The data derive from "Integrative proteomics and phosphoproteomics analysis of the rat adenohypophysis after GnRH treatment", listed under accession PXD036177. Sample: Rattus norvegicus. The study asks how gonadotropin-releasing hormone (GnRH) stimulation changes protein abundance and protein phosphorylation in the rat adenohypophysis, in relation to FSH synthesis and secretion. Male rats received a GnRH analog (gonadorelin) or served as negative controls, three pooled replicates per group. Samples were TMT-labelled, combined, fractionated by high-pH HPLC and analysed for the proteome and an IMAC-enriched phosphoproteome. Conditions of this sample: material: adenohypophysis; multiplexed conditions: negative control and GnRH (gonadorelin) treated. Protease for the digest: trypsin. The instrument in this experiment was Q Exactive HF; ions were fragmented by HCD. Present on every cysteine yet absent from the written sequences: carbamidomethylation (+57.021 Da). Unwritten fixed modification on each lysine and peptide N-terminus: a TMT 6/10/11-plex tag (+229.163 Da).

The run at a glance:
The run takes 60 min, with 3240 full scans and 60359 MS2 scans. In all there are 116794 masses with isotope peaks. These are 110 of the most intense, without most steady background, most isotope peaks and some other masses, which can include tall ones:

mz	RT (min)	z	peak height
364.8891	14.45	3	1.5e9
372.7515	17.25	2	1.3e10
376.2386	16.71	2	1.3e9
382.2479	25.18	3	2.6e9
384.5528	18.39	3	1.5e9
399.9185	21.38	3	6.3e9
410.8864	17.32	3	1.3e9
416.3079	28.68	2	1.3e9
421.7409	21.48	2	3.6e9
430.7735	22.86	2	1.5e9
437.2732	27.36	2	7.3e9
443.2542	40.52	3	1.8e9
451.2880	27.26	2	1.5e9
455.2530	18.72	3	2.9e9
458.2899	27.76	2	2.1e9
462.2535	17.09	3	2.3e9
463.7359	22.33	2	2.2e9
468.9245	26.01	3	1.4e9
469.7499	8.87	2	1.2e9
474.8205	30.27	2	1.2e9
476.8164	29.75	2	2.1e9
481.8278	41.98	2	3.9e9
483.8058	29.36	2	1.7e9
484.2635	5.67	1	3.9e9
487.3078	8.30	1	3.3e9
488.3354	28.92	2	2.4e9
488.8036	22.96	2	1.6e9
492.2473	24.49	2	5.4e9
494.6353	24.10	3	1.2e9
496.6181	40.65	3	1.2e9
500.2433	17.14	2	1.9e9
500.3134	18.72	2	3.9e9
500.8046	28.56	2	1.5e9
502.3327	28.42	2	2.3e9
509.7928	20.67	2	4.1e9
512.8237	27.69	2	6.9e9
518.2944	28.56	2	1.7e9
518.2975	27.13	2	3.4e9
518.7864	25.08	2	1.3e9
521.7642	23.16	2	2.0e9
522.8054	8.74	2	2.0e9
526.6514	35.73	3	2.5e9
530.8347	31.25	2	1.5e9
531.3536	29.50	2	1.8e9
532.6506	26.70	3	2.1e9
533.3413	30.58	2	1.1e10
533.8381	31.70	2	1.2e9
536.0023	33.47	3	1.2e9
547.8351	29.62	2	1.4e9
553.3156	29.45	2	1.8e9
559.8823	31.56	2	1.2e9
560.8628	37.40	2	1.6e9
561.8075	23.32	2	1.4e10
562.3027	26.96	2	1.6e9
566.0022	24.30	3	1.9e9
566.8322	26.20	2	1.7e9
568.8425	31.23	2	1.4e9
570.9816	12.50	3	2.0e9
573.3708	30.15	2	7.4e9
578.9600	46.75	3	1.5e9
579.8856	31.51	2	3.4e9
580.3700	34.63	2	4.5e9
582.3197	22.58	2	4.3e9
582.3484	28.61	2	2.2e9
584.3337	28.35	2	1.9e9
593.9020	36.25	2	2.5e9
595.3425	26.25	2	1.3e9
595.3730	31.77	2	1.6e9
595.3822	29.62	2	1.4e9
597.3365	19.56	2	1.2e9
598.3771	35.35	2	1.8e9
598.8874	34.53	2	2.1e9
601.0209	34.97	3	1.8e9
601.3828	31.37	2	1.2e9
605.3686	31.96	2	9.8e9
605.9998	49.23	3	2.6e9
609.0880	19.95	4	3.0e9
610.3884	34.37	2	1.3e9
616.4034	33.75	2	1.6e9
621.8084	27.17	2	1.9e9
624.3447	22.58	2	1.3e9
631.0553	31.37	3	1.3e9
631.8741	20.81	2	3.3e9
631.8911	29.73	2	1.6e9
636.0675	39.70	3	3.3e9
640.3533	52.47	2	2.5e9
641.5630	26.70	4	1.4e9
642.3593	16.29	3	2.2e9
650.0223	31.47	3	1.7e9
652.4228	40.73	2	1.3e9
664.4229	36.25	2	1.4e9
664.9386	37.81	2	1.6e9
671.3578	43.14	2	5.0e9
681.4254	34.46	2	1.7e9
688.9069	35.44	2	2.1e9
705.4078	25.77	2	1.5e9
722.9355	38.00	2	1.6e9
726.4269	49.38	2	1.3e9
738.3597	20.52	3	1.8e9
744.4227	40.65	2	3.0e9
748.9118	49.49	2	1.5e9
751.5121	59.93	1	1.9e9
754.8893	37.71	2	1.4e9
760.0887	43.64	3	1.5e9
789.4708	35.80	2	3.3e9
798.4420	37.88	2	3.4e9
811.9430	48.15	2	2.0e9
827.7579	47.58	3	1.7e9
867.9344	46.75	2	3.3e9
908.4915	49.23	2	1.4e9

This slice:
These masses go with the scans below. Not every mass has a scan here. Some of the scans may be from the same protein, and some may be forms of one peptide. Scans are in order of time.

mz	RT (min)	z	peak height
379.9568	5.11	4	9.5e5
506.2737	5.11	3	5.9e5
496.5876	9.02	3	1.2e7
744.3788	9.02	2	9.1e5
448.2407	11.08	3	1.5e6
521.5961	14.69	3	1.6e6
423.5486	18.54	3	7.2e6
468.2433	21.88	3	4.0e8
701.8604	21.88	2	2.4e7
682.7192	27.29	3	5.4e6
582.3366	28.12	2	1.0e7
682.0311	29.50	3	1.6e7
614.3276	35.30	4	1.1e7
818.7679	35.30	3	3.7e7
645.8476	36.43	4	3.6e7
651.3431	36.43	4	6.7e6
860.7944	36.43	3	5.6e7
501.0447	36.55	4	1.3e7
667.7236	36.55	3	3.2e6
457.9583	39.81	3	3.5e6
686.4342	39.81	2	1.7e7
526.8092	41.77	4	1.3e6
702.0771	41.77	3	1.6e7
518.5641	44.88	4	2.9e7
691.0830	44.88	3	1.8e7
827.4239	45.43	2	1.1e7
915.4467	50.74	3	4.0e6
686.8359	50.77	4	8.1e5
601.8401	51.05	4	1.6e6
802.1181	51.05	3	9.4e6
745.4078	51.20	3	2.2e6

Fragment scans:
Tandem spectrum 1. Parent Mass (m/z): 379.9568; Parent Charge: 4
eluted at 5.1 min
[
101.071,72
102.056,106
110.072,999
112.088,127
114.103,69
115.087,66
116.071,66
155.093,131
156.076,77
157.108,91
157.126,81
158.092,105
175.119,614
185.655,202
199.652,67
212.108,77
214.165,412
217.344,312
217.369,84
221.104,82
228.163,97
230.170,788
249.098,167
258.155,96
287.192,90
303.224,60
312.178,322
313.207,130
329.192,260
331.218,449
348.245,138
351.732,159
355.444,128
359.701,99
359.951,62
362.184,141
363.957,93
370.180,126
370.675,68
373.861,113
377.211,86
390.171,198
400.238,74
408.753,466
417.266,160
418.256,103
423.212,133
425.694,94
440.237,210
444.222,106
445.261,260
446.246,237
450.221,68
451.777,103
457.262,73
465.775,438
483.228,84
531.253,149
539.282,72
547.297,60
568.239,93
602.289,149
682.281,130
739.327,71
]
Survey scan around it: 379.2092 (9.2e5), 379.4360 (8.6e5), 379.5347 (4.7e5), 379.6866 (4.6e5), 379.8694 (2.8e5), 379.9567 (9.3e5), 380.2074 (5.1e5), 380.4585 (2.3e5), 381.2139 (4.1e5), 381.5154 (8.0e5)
Explained peaks: 101.071: imm(Q) | 110.072: imm(H) | 112.088: imm(R-NH3) | 157.108: y1-H2O | 158.092: y1-NH3 | 175.119: y1 | 212.108: y3-NH3²⁺ | 230.170: cleaved tag | 312.178: y2 | 351.732: b2²⁺ | 363.957: precursor-CH4SO⁴⁺ | 400.238: b3-NH3²⁺ | 408.753: b3²⁺ | 423.212: y3-NH3 | 440.237: y3 | 457.262: b4-NH3²⁺ | 465.775: b4²⁺
Likeliest peptide: DKNNM[Oxidation]QHR - 0.99
Source protein: Heterogeneous nuclear ribonucleoprotein H3 (Hnrnph3, D4ABK7)

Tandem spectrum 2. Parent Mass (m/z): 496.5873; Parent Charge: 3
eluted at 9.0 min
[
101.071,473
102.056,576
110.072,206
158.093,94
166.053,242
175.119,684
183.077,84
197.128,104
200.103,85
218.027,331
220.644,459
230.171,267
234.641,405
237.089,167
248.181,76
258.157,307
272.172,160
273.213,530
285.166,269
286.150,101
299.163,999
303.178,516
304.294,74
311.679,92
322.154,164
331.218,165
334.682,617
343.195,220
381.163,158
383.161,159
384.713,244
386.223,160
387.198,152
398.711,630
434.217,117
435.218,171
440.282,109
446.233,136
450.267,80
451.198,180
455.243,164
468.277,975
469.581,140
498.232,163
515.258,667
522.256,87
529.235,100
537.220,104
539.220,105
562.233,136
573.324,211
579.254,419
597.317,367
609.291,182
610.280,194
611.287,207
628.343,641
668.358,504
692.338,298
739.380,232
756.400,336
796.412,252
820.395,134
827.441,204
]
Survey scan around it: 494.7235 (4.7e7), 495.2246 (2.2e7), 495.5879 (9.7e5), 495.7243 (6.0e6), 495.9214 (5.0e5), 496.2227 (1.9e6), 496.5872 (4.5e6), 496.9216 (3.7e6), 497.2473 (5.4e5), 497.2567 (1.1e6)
Explained peaks: 101.071: imm(Q) | 102.056: imm(E) | 110.072: imm(H) | 158.093: y1-NH3 | 175.119: y1 | 200.103: AQ internal | 230.171: cleaved tag | 234.641: b2²⁺ | 258.157: y2-CH4SO | 299.163: b3²⁺ | 322.154: y2 | 331.218: b1 | 334.682: b4²⁺ | 387.198: y3-CH4SO | 398.711: b5²⁺ | 440.282: a2 | 450.267: b2-H2O | 451.198: y3 | 468.277: b2 | 515.258: y4-CH4SO | 562.233: y4-NH3 | 579.254: y4 | 597.317: b3 | 628.343: y5-CH4SO | 668.358: b4 | 692.338: y5 | 756.400: y6-CH4SO | 796.412: b5 | 820.395: y6 | 827.441: y7-CH4SO
Likeliest peptide: THEAQIQEM[Oxidation]R - 0.99
Source protein: Myosin-9 (Myh9, Q62812)

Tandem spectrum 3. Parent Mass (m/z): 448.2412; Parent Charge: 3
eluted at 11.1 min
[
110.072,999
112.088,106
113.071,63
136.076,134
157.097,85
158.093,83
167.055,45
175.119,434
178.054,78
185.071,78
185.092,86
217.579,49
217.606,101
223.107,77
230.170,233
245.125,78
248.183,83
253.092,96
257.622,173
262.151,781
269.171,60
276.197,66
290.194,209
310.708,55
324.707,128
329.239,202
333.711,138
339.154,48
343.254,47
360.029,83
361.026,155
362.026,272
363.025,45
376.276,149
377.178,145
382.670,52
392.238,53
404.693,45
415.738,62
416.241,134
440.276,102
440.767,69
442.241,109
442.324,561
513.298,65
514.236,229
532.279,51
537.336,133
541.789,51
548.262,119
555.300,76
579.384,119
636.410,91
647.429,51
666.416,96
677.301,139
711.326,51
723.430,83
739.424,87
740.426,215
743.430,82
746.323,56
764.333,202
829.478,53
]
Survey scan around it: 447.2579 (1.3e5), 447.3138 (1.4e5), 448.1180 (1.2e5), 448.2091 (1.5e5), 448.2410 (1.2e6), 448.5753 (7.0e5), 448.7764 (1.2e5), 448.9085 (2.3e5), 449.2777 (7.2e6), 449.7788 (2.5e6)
Explained peaks: 110.072: imm(H) | 112.088: imm(R-NH3) | 136.076: imm(Y) | 158.093: y1-NH3 | 175.119: y1 | 230.170: cleaved tag | 245.125: y2-NH3 | 253.092: HD internal | 257.622: y4²⁺ | 262.151: y2 | 290.194: b3²⁺ | 324.707: b4-H2O²⁺ | 329.239: b1 | 333.711: b4²⁺ | 339.154: y5²⁺ | 377.178: y3 | 382.670: y6²⁺ | 442.241: precursor-H2O³⁺ | 442.324: b2 | 514.236: y4 | 532.279: b7-H2O²⁺ | 579.384: b3 | 666.416: b4 | 677.301: y5 | 746.323: y6-H2O | 764.333: y6 | 829.478: b5
Likeliest peptide: VLHSYHDSR - 0.99
Source protein: Septin (Septin6, A0A8I6AA08)

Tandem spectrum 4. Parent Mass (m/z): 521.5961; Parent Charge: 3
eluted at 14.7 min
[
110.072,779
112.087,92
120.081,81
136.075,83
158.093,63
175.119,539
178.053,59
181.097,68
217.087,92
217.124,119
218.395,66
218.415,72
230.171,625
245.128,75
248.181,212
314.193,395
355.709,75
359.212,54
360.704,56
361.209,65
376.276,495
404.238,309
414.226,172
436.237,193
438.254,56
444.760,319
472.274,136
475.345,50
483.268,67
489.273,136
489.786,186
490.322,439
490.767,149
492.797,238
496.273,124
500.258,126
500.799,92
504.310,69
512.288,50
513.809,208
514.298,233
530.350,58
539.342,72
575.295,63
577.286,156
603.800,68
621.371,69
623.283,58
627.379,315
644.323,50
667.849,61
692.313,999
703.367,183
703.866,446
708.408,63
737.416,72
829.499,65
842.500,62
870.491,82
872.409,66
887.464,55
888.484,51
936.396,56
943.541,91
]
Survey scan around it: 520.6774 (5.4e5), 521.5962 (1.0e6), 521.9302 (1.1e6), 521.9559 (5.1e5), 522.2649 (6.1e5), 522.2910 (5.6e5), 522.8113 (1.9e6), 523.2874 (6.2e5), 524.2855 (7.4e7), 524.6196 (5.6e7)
Explained peaks: 110.072: imm(H) | 230.171: cleaved tag | 314.193: y3²⁺ | 361.209: b1 | 376.276: y1 | 404.238: y5-CH4SO²⁺ | 436.237: y5²⁺ | 490.322: y2 | 577.286: b3 | 627.379: y3 | 692.313: b4 | 936.396: b6
Likeliest peptide: MTDDPM[Oxidation]HNK - 0.99
Source protein: Vav guanine nucleotide exchange factor 2 (Vav2, A0A8I6ALS8)

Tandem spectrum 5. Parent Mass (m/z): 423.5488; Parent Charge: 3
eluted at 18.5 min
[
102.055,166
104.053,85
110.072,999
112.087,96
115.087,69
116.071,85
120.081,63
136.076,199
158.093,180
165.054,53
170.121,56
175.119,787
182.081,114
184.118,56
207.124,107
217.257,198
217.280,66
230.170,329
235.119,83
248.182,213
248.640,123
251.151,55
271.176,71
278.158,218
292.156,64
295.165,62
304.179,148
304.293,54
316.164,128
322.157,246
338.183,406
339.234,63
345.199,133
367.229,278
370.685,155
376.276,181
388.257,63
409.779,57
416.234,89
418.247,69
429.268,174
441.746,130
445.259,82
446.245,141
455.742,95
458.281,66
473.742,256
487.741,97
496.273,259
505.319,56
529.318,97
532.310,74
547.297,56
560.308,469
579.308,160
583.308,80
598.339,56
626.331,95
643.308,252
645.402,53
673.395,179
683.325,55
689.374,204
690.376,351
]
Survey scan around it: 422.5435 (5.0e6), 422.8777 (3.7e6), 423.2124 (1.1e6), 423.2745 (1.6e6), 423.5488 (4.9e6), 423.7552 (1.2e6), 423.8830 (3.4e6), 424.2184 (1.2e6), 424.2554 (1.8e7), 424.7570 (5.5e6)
Explained peaks: 102.055: imm(E) | 104.053: imm(M) | 110.072: imm(H) | 136.076: imm(Y) | 182.081: y1 | 184.118: b1²⁺ | 230.170: cleaved tag | 248.640: b2²⁺ | 295.165: y2 | 322.157: b3²⁺ | 339.234: a1 | 367.229: b1 | 370.685: b4²⁺ | 445.259: PPHI internal | 487.741: b6²⁺ | 496.273: b2 | 579.308: b3-CH4SO | 626.331: y5 | 643.308: b3
Likeliest peptide: HEM[Oxidation]PPHIY - 0.98
Source protein: Myosin-9 (Myh9, Q62812) (or a close relative)

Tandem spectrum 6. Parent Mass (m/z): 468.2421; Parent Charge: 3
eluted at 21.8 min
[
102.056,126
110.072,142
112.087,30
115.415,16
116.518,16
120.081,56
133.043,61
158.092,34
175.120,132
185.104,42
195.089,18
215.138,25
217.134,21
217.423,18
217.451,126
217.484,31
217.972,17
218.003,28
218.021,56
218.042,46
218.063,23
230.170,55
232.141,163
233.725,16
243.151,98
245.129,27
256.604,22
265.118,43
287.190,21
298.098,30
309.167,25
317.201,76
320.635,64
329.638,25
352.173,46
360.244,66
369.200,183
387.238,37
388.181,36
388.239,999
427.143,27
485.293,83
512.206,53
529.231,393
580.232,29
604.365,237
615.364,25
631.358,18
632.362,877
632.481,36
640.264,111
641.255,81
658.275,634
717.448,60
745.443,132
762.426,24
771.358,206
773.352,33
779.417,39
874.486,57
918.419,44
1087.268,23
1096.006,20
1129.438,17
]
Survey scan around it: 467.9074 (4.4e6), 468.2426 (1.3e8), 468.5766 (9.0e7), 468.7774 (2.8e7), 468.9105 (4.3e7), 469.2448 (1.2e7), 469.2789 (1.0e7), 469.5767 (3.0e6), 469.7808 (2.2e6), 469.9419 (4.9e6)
Explained peaks: 102.056: imm(E) | 110.072: imm(H) | 112.087: imm(R-NH3) | 120.081: imm(F) | 133.043: imm(C(cam)) | 158.092: y1-NH3 | 175.120: y1 | 185.104: y3²⁺ | 195.089: HG internal | 217.134: PF-CO internal | 230.170: cleaved tag | 232.141: y2 | 245.129: PF internal | 256.604: y4-NH3²⁺ | 265.118: y4²⁺ | 298.098: CH internal | 317.201: b1 | 320.635: y5-H2O²⁺ | 329.638: y5²⁺ | 352.173: y3-NH3 | 360.244: a2 | 369.200: y3 | 388.239: b2 | 427.143: ECH internal | 485.293: b3 | 512.206: y4-NH3 | 529.231: y4 | 604.365: a4 | 632.362: b4 | 640.264: y5-H2O | 641.255: y5-NH3 | 658.275: y5 | 717.448: a5 | 745.443: b5 | 771.358: y6 | 874.486: b6 | 918.419: y7
Likeliest peptide: SAPFIECHGR - 0.90

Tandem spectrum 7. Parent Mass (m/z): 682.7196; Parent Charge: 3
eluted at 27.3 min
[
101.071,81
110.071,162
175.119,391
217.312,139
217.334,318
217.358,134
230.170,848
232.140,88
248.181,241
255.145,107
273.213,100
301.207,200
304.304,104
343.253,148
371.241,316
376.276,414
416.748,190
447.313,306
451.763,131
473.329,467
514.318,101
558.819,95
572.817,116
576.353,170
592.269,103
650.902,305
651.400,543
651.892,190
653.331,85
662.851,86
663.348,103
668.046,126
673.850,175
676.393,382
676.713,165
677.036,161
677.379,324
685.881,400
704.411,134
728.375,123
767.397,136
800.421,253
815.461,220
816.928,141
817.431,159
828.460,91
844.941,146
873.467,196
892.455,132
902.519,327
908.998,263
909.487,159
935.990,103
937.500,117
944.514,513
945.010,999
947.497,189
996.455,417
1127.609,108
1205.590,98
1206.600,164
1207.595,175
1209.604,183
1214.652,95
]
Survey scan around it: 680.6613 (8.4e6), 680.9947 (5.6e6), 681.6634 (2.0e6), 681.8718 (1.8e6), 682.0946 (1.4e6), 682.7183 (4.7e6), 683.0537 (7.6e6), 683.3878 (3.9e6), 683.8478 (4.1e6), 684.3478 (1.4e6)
Explained peaks: 101.071: imm(Q) | 230.170: cleaved tag | 273.213: a1 | 301.207: b1 | 376.276: y1 | 416.748: b5²⁺ | 447.313: y2 | 451.763: y6²⁺ | 572.817: b8²⁺ | 576.353: y3 | 662.851: b10-H2O²⁺ | 663.348: b10-NH3²⁺ | 676.393: b4 | 676.713: precursor-H2O³⁺ | 677.036: precursor-NH3³⁺ | 677.379: y10-NH3²⁺ | 685.881: y10²⁺ | 704.411: y4 | 800.421: b12²⁺ | 815.461: b5-NH3 | 873.467: y13²⁺ | 902.519: y6 | 1127.609: b8-NH3 | 1214.652: y9
Likeliest peptide: AFLDRPSQPTQEAK - 0.99
Source protein: Thioredoxin-interacting protein (Txnip, Q5M7W1)

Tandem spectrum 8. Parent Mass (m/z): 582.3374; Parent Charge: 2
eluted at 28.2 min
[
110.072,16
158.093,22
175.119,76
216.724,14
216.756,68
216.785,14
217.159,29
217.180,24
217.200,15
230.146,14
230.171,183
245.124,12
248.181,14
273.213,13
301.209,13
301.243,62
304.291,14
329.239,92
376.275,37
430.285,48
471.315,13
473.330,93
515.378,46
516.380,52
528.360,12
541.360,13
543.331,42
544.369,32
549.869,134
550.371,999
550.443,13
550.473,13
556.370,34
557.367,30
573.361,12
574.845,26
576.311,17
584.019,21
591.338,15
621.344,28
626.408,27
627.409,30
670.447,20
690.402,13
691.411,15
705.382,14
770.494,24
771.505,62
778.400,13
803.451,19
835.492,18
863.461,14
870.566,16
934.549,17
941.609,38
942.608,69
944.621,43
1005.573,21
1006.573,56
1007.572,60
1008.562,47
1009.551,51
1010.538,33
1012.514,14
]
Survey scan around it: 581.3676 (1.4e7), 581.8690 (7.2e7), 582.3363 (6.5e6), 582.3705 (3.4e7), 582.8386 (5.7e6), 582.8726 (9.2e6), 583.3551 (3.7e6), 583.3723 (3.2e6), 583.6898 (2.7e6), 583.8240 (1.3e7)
Explained peaks: 158.093: y1-NH3 | 175.119: y1 | 230.171: cleaved tag | 245.124: y2-NH3 | 273.213: a1 | 301.209: b1 | 543.331: b3 | 621.344: y5 | 803.451: b5 | 863.461: y7
Likeliest peptide: ALEPYVSR - 0.45
Source protein: Collagen type IV alpha 3 chain (Col4a3, A0ABK0LX72), if the peptide is right

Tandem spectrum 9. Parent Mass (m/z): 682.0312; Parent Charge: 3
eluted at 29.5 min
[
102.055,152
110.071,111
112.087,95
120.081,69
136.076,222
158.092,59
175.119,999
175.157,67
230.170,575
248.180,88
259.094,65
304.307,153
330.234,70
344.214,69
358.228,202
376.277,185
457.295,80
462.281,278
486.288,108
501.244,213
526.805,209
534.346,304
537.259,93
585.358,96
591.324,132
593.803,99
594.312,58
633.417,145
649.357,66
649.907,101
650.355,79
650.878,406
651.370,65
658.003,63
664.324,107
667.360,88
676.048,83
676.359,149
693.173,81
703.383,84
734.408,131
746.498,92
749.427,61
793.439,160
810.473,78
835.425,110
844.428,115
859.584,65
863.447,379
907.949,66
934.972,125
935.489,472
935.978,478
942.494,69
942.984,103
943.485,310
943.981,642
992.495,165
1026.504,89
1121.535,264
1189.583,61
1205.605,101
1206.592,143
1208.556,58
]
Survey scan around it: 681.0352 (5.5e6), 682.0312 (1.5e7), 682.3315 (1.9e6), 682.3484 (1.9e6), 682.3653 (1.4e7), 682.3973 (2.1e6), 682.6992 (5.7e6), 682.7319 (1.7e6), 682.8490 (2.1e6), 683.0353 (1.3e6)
Explained peaks: 102.055: imm(E) | 112.087: imm(R-NH3) | 120.081: imm(F) | 136.076: imm(Y) | 158.092: y1-NH3 | 175.119: y1 | 230.170: cleaved tag | 330.234: a1 | 358.228: b1 | 462.281: y5²⁺ | 486.288: b2 | 526.805: y6²⁺ | 591.324: y7²⁺ | 676.359: precursor-NH3³⁺ | 734.408: b4 | 793.439: y4-NH3 | 810.473: y4 | 835.425: y11-NH3²⁺ | 863.447: b5 | 935.489: b11²⁺ | 992.495: b6 | 1121.535: b7
Likeliest peptide: QQFTEEEIYKDR - 0.99
Source protein: RNA polymerase II-associated factor 1 homolog (Paf1, Q4V886)

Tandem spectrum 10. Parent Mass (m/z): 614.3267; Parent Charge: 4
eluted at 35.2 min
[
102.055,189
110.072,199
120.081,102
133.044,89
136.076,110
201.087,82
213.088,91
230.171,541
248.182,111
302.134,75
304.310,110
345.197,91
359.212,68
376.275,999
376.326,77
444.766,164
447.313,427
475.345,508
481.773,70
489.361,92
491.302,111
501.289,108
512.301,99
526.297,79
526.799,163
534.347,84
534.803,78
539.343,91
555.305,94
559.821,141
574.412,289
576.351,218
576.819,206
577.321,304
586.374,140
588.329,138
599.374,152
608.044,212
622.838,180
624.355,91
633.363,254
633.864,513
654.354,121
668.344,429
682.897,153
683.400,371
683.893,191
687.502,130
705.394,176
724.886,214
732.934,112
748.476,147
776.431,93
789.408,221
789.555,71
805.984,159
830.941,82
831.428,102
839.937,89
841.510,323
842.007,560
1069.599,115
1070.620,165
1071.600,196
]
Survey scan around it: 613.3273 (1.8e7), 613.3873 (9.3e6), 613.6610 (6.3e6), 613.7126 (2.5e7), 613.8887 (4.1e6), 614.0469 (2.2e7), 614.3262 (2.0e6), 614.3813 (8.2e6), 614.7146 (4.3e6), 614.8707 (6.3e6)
Explained peaks: 102.055: imm(E) | 133.044: imm(C(cam)) | 230.171: cleaved tag | 302.134: ETA internal | 376.275: y1 | 447.313: y2 | 481.773: b4²⁺ | 559.821: b6²⁺ | 576.351: y3 | 588.329: b7²⁺ | 668.344: b8²⁺ | 705.394: y4 | 724.886: b9²⁺ | 776.431: y5 | 789.408: b10²⁺ | 839.937: b11²⁺
Likeliest peptide: KMEDGVGCLETAEEAK - 0.99
Source protein: Myosin-9 (Myh9, Q62812)

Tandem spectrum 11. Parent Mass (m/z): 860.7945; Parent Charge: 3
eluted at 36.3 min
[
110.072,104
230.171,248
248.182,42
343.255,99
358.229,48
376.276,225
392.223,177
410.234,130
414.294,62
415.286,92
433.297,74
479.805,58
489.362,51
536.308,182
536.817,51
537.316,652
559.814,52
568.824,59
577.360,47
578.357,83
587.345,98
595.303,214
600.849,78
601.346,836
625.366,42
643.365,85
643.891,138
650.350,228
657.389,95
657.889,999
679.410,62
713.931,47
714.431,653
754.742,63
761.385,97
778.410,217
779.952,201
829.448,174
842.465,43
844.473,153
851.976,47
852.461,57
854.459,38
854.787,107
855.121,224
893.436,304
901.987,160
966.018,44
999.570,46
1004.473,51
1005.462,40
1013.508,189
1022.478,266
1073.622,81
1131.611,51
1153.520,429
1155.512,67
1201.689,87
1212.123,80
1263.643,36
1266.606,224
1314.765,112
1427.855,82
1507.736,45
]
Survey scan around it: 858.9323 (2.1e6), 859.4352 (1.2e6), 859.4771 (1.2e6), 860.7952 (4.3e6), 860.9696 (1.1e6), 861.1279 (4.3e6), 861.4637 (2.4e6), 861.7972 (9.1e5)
Explained peaks: 230.171: cleaved tag | 376.276: y1 | 415.286: b3²⁺ | 479.805: b4²⁺ | 536.308: y2 | 537.316: b5²⁺ | 601.346: b6²⁺ | 650.350: y3 | 657.889: b7²⁺ | 714.431: b8²⁺ | 761.385: y4-NH3 | 778.410: y4 | 779.952: b9²⁺ | 844.473: b10²⁺ | 854.787: precursor-H2O³⁺ | 855.121: precursor-NH3³⁺ | 893.436: y5 | 901.987: b11²⁺ | 966.018: b12²⁺ | 1004.473: y6-H2O | 1005.462: y6-NH3 | 1022.478: y6 | 1073.622: b5 | 1153.520: y7 | 1201.689: b6 | 1266.606: y8 | 1314.765: b7 | 1427.855: b8 | 1507.736: y10
Likeliest peptide: KLEEDQIIMEDQNCK - 0.99
Source protein: Myosin-9 (Myh9, Q62812)

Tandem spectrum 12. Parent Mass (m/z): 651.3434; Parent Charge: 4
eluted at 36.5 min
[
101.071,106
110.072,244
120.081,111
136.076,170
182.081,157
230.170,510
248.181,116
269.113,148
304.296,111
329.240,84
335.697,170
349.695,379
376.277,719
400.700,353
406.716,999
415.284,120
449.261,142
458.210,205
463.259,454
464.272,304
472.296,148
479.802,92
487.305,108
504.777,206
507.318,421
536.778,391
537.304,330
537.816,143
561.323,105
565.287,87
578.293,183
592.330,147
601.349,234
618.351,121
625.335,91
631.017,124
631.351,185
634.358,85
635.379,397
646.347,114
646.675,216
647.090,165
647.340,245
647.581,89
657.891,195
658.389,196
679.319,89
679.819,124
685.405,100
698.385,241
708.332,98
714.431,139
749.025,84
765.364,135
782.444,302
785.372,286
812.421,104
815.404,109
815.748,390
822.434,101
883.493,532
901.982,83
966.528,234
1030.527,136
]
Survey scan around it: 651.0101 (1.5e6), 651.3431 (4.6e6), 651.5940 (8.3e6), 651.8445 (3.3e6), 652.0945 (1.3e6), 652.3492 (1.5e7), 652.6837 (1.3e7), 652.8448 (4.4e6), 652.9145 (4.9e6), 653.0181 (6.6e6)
Explained peaks: no assignments
Likeliest peptide: no confident match

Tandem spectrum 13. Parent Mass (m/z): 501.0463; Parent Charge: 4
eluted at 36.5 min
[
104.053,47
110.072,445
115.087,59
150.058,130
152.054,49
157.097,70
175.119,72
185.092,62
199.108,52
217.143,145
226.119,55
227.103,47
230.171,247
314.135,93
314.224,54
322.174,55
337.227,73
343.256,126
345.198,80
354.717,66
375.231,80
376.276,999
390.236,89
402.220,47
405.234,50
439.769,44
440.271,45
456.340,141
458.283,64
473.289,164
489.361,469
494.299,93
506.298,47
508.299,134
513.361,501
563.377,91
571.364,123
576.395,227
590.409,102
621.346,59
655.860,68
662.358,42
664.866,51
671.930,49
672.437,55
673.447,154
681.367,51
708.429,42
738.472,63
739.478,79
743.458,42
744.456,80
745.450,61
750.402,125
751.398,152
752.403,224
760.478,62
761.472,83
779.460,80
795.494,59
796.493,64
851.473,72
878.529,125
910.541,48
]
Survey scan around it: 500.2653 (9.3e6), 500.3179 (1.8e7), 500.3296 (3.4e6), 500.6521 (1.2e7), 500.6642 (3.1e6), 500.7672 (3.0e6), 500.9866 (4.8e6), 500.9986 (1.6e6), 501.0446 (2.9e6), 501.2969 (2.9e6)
Explained peaks: 110.072: imm(H) | 157.097: SP-CO internal | 185.092: SP internal | 199.108: PE-CO internal | 227.103: PE internal | 230.171: cleaved tag | 314.135: PES internal | 337.227: y4²⁺ | 345.198: b1 | 354.717: b4²⁺ | 376.276: y1 | 390.236: b5²⁺ | 439.769: b6²⁺ | 440.271: b2-H2O | 458.283: b2 | 489.361: y2 | 508.299: b7²⁺ | 571.364: b3 | 576.395: y3 | 621.346: b9²⁺ | 655.860: b10-H2O²⁺ | 664.866: b10²⁺ | 673.447: y4 | 708.429: b4 | 743.458: y5-NH3 | 760.478: y5 | 779.460: b5 | 878.529: b6
Likeliest peptide: DLLHAVHPESPSLK - 0.99
Source protein: Phosphatidylinositol-3,5-bisphosphate 3-phosphatase MTMR6 (Mtmr6, A0A0G2JXT6)

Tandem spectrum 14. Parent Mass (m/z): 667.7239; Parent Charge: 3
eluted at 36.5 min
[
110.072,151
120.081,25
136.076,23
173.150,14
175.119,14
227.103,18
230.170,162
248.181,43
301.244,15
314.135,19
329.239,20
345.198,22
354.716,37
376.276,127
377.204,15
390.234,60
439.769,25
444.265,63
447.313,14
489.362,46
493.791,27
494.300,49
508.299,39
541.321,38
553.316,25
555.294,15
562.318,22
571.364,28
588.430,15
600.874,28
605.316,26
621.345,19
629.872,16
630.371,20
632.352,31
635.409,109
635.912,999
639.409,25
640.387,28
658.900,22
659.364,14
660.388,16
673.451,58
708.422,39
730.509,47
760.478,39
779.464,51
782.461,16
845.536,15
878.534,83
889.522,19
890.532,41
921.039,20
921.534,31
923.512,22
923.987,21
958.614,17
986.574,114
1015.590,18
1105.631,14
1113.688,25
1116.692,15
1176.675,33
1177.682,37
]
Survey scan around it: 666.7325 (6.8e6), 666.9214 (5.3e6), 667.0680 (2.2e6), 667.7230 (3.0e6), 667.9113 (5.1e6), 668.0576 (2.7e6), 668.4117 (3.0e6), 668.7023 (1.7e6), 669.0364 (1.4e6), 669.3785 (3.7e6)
The same neutral mass as scan 13, at another charge and at about the same time. Recurring here: that scan's b6, b6²⁺, b7²⁺, b9²⁺, y1, y2, y4 and y5.
Explained peaks: 110.072: imm(H) | 230.170: cleaved tag | 314.135: PES internal | 345.198: b1 | 354.716: b4²⁺ | 376.276: y1 | 390.234: b5²⁺ | 439.769: b6²⁺ | 489.362: y2 | 493.791: y7²⁺ | 508.299: b7²⁺ | 553.316: y8-H2O²⁺ | 562.318: y8²⁺ | 571.364: b3 | 621.345: b9²⁺ | 673.451: y4 | 708.422: b4 | 760.478: y5 | 779.464: b5 | 878.534: b6 | 889.522: y6 | 986.574: y7 | 1015.590: b7 | 1105.631: y8-H2O
Likeliest peptide: DLLHAVHPESPSLK - 0.99
Source protein: Phosphatidylinositol-3,5-bisphosphate 3-phosphatase MTMR6 (Mtmr6, A0A0G2JXT6)
Looks chimeric with: M[Oxidation]LDAAVIK, 2+, precursor 667.91. Ions: 588.430: y3 | 605.316: b3 | 845.536: y6 | 958.614: y7

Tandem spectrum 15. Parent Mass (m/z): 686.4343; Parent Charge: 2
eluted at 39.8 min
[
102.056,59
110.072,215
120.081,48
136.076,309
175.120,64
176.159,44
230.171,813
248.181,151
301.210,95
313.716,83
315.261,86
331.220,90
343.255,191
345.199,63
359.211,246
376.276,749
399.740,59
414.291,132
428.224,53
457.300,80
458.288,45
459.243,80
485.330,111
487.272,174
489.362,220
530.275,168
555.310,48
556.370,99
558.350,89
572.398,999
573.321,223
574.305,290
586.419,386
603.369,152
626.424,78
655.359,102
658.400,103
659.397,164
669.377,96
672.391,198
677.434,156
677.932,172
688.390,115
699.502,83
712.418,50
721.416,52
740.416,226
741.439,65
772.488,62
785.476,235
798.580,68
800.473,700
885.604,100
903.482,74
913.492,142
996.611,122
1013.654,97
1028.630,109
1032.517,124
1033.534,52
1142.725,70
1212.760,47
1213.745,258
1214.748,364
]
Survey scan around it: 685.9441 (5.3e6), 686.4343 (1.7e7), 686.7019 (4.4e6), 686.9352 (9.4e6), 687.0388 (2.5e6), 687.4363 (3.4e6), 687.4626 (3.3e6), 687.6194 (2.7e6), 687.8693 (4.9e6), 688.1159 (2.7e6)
Explained peaks: 102.056: imm(E) | 230.171: cleaved tag | 331.220: a1 | 359.211: b1 | 376.276: y1 | 487.272: b2 | 572.398: y3 | 574.305: b3 | 669.377: b4-H2O | 677.434: precursor-H2O²⁺ | 677.932: precursor-NH3²⁺ | 798.580: y5 | 800.473: b5 | 885.604: y6 | 996.611: b7 | 1013.654: y7
Likeliest peptide: EQSLLPVK - 0.95
Source protein: Phosphatidylinositol-3,5-bisphosphate 3-phosphatase MTMR6 (Mtmr6, A0A0G2JXT6)

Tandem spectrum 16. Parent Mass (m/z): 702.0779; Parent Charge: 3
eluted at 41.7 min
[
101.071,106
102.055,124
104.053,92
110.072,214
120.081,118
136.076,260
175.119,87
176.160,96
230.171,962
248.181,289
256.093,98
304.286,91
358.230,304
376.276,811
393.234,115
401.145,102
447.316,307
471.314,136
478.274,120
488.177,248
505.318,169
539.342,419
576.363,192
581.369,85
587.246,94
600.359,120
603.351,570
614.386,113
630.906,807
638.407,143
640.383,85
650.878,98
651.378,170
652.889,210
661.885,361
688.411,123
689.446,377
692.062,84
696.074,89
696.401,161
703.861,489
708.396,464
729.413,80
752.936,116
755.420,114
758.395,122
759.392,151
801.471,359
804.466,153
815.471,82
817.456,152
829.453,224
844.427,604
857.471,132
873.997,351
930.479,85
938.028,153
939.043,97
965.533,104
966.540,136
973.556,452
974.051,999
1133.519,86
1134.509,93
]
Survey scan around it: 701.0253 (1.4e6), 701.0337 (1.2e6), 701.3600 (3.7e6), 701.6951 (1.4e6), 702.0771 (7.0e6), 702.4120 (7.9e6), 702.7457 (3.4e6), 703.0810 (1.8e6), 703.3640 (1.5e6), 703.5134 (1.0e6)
Explained peaks: 101.071: imm(Q) | 102.055: imm(E) | 230.171: cleaved tag | 358.230: b1 | 376.276: y1 | 447.316: y2 | 471.314: b2 | 576.363: y3 | 581.369: y6²⁺ | 600.359: b3 | 630.906: y7²⁺ | 650.878: b7²⁺ | 688.411: y8²⁺ | 689.446: y4 | 696.074: precursor-H2O³⁺ | 696.401: precursor-NH3³⁺ | 708.396: b8²⁺ | 752.936: y9²⁺ | 804.466: y5 | 817.456: y10²⁺ | 829.453: b10²⁺ | 844.427: b5 | 873.997: y11²⁺
Likeliest peptide: QLEEDVKDLEAK - 0.99
Source protein: Phosphatidylinositol-3,5-bisphosphate 3-phosphatase MTMR6 (Mtmr6, A0A0G2JXT6)

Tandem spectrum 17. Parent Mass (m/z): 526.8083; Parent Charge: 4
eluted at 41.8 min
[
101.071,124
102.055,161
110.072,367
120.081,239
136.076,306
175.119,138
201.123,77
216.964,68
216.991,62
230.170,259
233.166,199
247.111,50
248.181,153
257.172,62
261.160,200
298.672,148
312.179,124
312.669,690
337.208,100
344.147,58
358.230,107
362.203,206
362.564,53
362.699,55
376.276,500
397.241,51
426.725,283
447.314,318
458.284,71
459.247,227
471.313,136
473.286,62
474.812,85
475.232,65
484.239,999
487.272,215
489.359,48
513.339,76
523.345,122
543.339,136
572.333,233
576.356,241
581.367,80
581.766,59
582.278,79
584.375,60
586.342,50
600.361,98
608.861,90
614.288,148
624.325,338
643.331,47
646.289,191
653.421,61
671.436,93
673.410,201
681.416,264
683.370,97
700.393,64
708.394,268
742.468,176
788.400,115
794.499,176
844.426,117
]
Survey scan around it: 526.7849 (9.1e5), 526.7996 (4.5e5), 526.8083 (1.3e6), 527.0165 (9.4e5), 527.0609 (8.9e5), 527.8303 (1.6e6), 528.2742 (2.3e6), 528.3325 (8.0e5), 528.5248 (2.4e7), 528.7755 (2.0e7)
The same neutral mass as scan 16, in a different charge state and at about the same time. The peaks in common include that scan's b2, b3, b5, b8²⁺, y1, y2, y3 and y6²⁺.
Explained peaks: 101.071: imm(Q) | 102.055: imm(E) | 230.170: cleaved tag | 358.230: b1 | 376.276: y1 | 447.314: y2 | 471.313: b2 | 576.356: y3 | 581.367: y6²⁺ | 600.361: b3 | 671.436: y4-H2O | 708.394: b8²⁺ | 844.426: b5
Likeliest peptide: QLEEDVKDLEAK - 0.99
Source protein: Phosphatidylinositol-3,5-bisphosphate 3-phosphatase MTMR6 (Mtmr6, A0A0G2JXT6)

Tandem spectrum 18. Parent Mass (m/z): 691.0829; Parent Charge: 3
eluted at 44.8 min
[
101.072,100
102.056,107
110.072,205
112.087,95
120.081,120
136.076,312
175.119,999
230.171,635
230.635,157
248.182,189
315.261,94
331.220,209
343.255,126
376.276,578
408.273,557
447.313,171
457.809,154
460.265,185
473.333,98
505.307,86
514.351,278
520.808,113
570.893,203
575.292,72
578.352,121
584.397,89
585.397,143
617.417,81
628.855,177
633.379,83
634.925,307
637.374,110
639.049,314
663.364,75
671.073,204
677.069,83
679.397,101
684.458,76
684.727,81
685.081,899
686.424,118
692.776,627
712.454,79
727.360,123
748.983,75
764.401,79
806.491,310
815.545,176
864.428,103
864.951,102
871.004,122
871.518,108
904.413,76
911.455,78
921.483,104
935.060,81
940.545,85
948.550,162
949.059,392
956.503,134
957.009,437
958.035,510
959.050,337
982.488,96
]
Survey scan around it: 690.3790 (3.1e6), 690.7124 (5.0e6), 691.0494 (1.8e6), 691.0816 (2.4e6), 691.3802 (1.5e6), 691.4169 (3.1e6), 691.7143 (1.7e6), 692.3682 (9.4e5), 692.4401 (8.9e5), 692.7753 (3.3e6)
Explained peaks: 101.072: imm(Q) | 102.056: imm(E) | 112.087: imm(R-NH3) | 175.119: y1 | 230.171: cleaved tag | 230.635: y3²⁺ | 315.261: a1 | 331.220: y2 | 343.255: b1 | 408.273: b3²⁺ | 457.809: b4²⁺ | 460.265: y3 | 514.351: b5²⁺ | 570.893: b6²⁺ | 575.292: y4 | 628.855: y10²⁺ | 634.925: b7²⁺ | 684.458: b8²⁺ | 685.081: precursor-H2O³⁺ | 748.983: b9²⁺ | 806.491: b10²⁺ | 815.545: b3 | 871.004: b11²⁺ | 940.545: b12-NH3²⁺ | 949.059: b12²⁺
Likeliest peptide: LKDVLLQVEDERR - 0.99
Source protein: Myosin-9 (Myh9, Q62812)

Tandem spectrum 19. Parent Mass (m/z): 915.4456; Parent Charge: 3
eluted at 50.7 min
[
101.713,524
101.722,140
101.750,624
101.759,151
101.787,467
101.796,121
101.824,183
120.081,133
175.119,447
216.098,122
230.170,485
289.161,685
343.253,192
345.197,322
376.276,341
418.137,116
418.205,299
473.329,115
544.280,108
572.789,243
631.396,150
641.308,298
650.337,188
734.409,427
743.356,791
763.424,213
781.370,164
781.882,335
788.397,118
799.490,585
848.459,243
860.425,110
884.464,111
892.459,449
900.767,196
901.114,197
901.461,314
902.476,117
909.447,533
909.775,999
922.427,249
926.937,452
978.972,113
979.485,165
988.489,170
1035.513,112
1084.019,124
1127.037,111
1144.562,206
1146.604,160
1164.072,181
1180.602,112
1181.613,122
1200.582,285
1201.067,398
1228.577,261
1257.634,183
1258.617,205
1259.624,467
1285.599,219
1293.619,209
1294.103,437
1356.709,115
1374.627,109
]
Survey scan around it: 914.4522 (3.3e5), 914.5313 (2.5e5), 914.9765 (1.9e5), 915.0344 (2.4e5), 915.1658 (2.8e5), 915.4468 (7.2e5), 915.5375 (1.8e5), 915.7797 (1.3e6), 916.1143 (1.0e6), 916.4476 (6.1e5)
Explained peaks: 120.081: imm(F) | 175.119: y1 | 230.170: cleaved tag | 289.161: y2 | 345.197: b1 | 418.205: y3 | 650.337: b4 | 763.424: b5 | 788.397: y6 | 884.464: y7-NH3 | 892.459: b6 | 901.461: y7 | 909.447: precursor-H2O³⁺ | 909.775: precursor-NH3³⁺ | 926.937: y15²⁺ | 979.485: b7 | 1127.037: y19²⁺ | 1200.582: y20²⁺ | 1259.624: y10
Likeliest peptide: DFSALESQLQDTQELLQEENR with a sodium ion in place of a proton (+21.982 Da); the site is not settled - 0.90
Source protein: Myosin-9 (Myh9, Q62812)

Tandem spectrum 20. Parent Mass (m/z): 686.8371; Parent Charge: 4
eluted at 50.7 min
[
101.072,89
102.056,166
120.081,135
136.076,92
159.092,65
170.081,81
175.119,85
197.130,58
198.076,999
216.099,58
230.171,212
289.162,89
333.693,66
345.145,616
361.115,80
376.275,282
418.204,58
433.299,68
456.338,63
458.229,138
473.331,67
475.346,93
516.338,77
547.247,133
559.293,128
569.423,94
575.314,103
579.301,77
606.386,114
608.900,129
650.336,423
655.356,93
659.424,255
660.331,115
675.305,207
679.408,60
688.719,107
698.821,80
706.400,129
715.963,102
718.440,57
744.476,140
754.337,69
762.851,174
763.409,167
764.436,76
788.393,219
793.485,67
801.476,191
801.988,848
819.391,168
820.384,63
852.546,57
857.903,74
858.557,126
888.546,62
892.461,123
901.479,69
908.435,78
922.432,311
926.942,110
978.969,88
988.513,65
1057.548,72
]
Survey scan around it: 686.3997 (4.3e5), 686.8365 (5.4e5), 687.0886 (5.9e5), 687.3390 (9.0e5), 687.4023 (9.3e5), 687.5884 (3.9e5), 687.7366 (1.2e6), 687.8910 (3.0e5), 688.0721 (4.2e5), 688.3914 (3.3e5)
Same neutral mass as scan 19, in a different charge state and at about the same time. Recurring here: that scan's b5, b6, y1, y2, y3, y6, y7 and y15²⁺.
Explained peaks: 101.072: imm(Q) | 102.056: imm(E) | 120.081: imm(F) | 175.119: y1 | 230.171: cleaved tag | 289.162: y2 | 418.204: y3 | 547.247: y4 | 579.301: b3 | 650.336: b4 | 675.305: y5 | 698.821: y11²⁺ | 754.337: y12-NH3²⁺ | 762.851: y12²⁺ | 763.409: b5 | 788.393: y6 | 819.391: y13²⁺ | 892.461: b6 | 901.479: y7 | 926.942: y15²⁺
Likeliest peptide: DFSALESQLQDTQELLQEENR + a sodium ion in place of a proton (+21.982 Da) (site open) - 0.90
Source protein: Myosin-9 (Myh9, Q62812)

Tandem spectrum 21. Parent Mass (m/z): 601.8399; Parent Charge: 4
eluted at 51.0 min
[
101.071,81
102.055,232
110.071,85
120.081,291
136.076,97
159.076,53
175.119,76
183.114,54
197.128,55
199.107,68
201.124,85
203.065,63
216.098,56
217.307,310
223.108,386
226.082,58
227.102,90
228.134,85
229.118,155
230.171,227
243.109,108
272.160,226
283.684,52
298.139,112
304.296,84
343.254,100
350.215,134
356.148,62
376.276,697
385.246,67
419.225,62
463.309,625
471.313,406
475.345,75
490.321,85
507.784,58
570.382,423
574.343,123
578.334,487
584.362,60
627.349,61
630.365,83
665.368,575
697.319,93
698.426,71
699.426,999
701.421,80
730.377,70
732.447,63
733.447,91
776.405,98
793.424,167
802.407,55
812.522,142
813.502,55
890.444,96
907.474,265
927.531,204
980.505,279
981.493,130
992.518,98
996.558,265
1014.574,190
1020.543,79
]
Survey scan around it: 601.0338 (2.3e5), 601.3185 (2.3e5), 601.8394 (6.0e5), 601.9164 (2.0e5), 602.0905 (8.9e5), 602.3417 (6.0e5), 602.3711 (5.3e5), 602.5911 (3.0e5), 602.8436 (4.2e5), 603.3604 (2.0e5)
Explained peaks: 101.071: imm(Q) | 102.055: imm(E) | 159.076: TG internal | 183.114: VT-H2O internal | 201.124: VT internal | 203.065: DS internal | 216.098: QS internal | 228.134: QV internal | 229.118: VE internal | 230.171: cleaved tag | 243.109: NQ internal | 272.160: TGL internal | 343.254: b1 | 376.276: y1 | 385.246: TGLL internal | 463.309: y2 | 471.313: b2 | 570.382: b3 | 578.334: y3 | 665.368: y4 | 699.426: b4 | 776.405: y5-NH3 | 793.424: y5 | 812.522: b5 | 890.444: y6-NH3 | 907.474: y6 | 927.531: b6 | 996.558: b7-H2O | 1014.574: b7 | 1020.543: y7
Likeliest peptide: LQVELDSVTGLLNQSDSK - 0.99
Source protein: Myosin-9 (Myh9, Q62812)

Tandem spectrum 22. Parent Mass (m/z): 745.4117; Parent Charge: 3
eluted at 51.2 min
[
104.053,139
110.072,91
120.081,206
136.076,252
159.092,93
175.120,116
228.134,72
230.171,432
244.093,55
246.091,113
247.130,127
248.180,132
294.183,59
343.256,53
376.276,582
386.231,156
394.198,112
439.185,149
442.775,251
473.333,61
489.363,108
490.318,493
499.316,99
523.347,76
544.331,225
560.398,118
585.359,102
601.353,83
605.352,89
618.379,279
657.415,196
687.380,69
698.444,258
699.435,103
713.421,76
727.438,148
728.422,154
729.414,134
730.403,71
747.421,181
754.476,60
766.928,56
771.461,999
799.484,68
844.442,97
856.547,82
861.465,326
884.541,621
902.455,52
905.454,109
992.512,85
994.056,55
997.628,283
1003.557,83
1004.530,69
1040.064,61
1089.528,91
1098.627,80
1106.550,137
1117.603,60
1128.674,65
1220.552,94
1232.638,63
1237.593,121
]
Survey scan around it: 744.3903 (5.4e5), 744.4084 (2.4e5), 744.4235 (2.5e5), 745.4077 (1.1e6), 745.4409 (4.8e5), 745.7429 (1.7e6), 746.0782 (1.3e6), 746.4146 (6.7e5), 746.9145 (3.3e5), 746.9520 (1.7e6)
Explained peaks: 104.053: imm(M) | 228.134: LN internal | 230.171: cleaved tag | 244.093: NE internal | 246.091: MN internal | 376.276: y1 | 490.318: y2 | 544.331: b3 | 601.353: y3-NH3 | 618.379: y3 | 657.415: b4 | 729.414: y4-H2O | 730.403: y4-NH3 | 747.421: y4 | 771.461: b5 | 844.442: y5-NH3 | 856.547: a6 | 861.465: y5 | 884.541: b6 | 992.512: y6 | 997.628: b7 | 1089.528: y7-NH3 | 1106.550: y7 | 1117.603: precursor²⁺ | 1128.674: b8 | 1220.552: y8-NH3 | 1237.593: y8
Likeliest peptide: QSVLNIIMNMNEQNK - 0.90
Source protein: Phosphatidylinositol-3,5-bisphosphate 3-phosphatase MTMR6 (Mtmr6, A0A0G2JXT6)

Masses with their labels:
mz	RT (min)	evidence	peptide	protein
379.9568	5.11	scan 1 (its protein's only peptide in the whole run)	DKNNM[Oxidation]QHR	Hnrnph3 (rests on one peptide)
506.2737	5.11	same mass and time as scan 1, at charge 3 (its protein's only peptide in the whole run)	DKNNM[Oxidation]QHR	Hnrnph3 (rests on one peptide)
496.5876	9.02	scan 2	THEAQIQEM[Oxidation]R	Myh9
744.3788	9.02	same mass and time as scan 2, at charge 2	THEAQIQEM[Oxidation]R	Myh9
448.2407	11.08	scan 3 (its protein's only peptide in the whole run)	VLHSYHDSR	Septin6 (rests on one peptide)
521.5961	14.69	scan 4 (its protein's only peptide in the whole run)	MTDDPM[Oxidation]HNK	Vav2 (rests on one peptide)
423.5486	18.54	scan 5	HEM[Oxidation]PPHIY	Myh9 (or a close relative)
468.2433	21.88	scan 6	SAPFIECHGR	-
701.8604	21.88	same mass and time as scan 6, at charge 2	SAPFIECHGR	-
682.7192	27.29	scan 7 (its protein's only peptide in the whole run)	AFLDRPSQPTQEAK	Txnip (rests on one peptide)
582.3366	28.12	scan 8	ALEPYVSR (only a guess)	Col4a3, if the peptide is right
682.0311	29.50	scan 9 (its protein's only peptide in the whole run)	QQFTEEEIYKDR	Paf1 (rests on one peptide)
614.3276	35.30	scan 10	KMEDGVGCLETAEEAK	Myh9
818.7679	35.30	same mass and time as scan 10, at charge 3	KMEDGVGCLETAEEAK	Myh9
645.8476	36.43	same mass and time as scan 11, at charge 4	KLEEDQIIMEDQNCK	Myh9
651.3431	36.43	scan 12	unassigned	-
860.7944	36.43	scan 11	KLEEDQIIMEDQNCK	Myh9
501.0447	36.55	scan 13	DLLHAVHPESPSLK	Mtmr6
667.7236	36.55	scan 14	DLLHAVHPESPSLK	Mtmr6
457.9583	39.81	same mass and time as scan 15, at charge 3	EQSLLPVK	Mtmr6
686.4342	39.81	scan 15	EQSLLPVK	Mtmr6
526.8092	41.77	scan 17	QLEEDVKDLEAK	Mtmr6
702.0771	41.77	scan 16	QLEEDVKDLEAK	Mtmr6
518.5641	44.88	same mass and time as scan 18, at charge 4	LKDVLLQVEDERR	Myh9
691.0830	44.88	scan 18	LKDVLLQVEDERR	Myh9
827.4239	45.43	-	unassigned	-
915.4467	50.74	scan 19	DFSALESQLQDTQELLQEENR with a sodium ion in place of a proton (+21.982 Da) (unlocalised)	Myh9
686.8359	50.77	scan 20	DFSALESQLQDTQELLQEENR and a sodium ion in place of a proton (+21.982 Da), position not fixed by the fragments	Myh9
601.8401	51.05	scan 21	LQVELDSVTGLLNQSDSK	Myh9
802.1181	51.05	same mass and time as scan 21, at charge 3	LQVELDSVTGLLNQSDSK	Myh9
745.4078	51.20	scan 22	QSVLNIIMNMNEQNK	Mtmr6

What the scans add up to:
- Scans 2, 5, 10, 11, 18, 19, 20 and 21: 7 peptides of Myosin-9 (Myh9, Q62812). These scans cover residues 144-151, 975-989, 1182-1191, 1278-1295, 1302-1322, 1373-1388 and 1845-1857 of its 1961 residues. 1 of the peptides could also come from a close relative.
- Scans 13, 14, 15, 16, 17 and 22: 4 peptides of Phosphatidylinositol-3,5-bisphosphate 3-phosphatase MTMR6 (Mtmr6, A0A0G2JXT6). These scans cover residues 548-574, 586-599 and 606-613 of its 655 residues.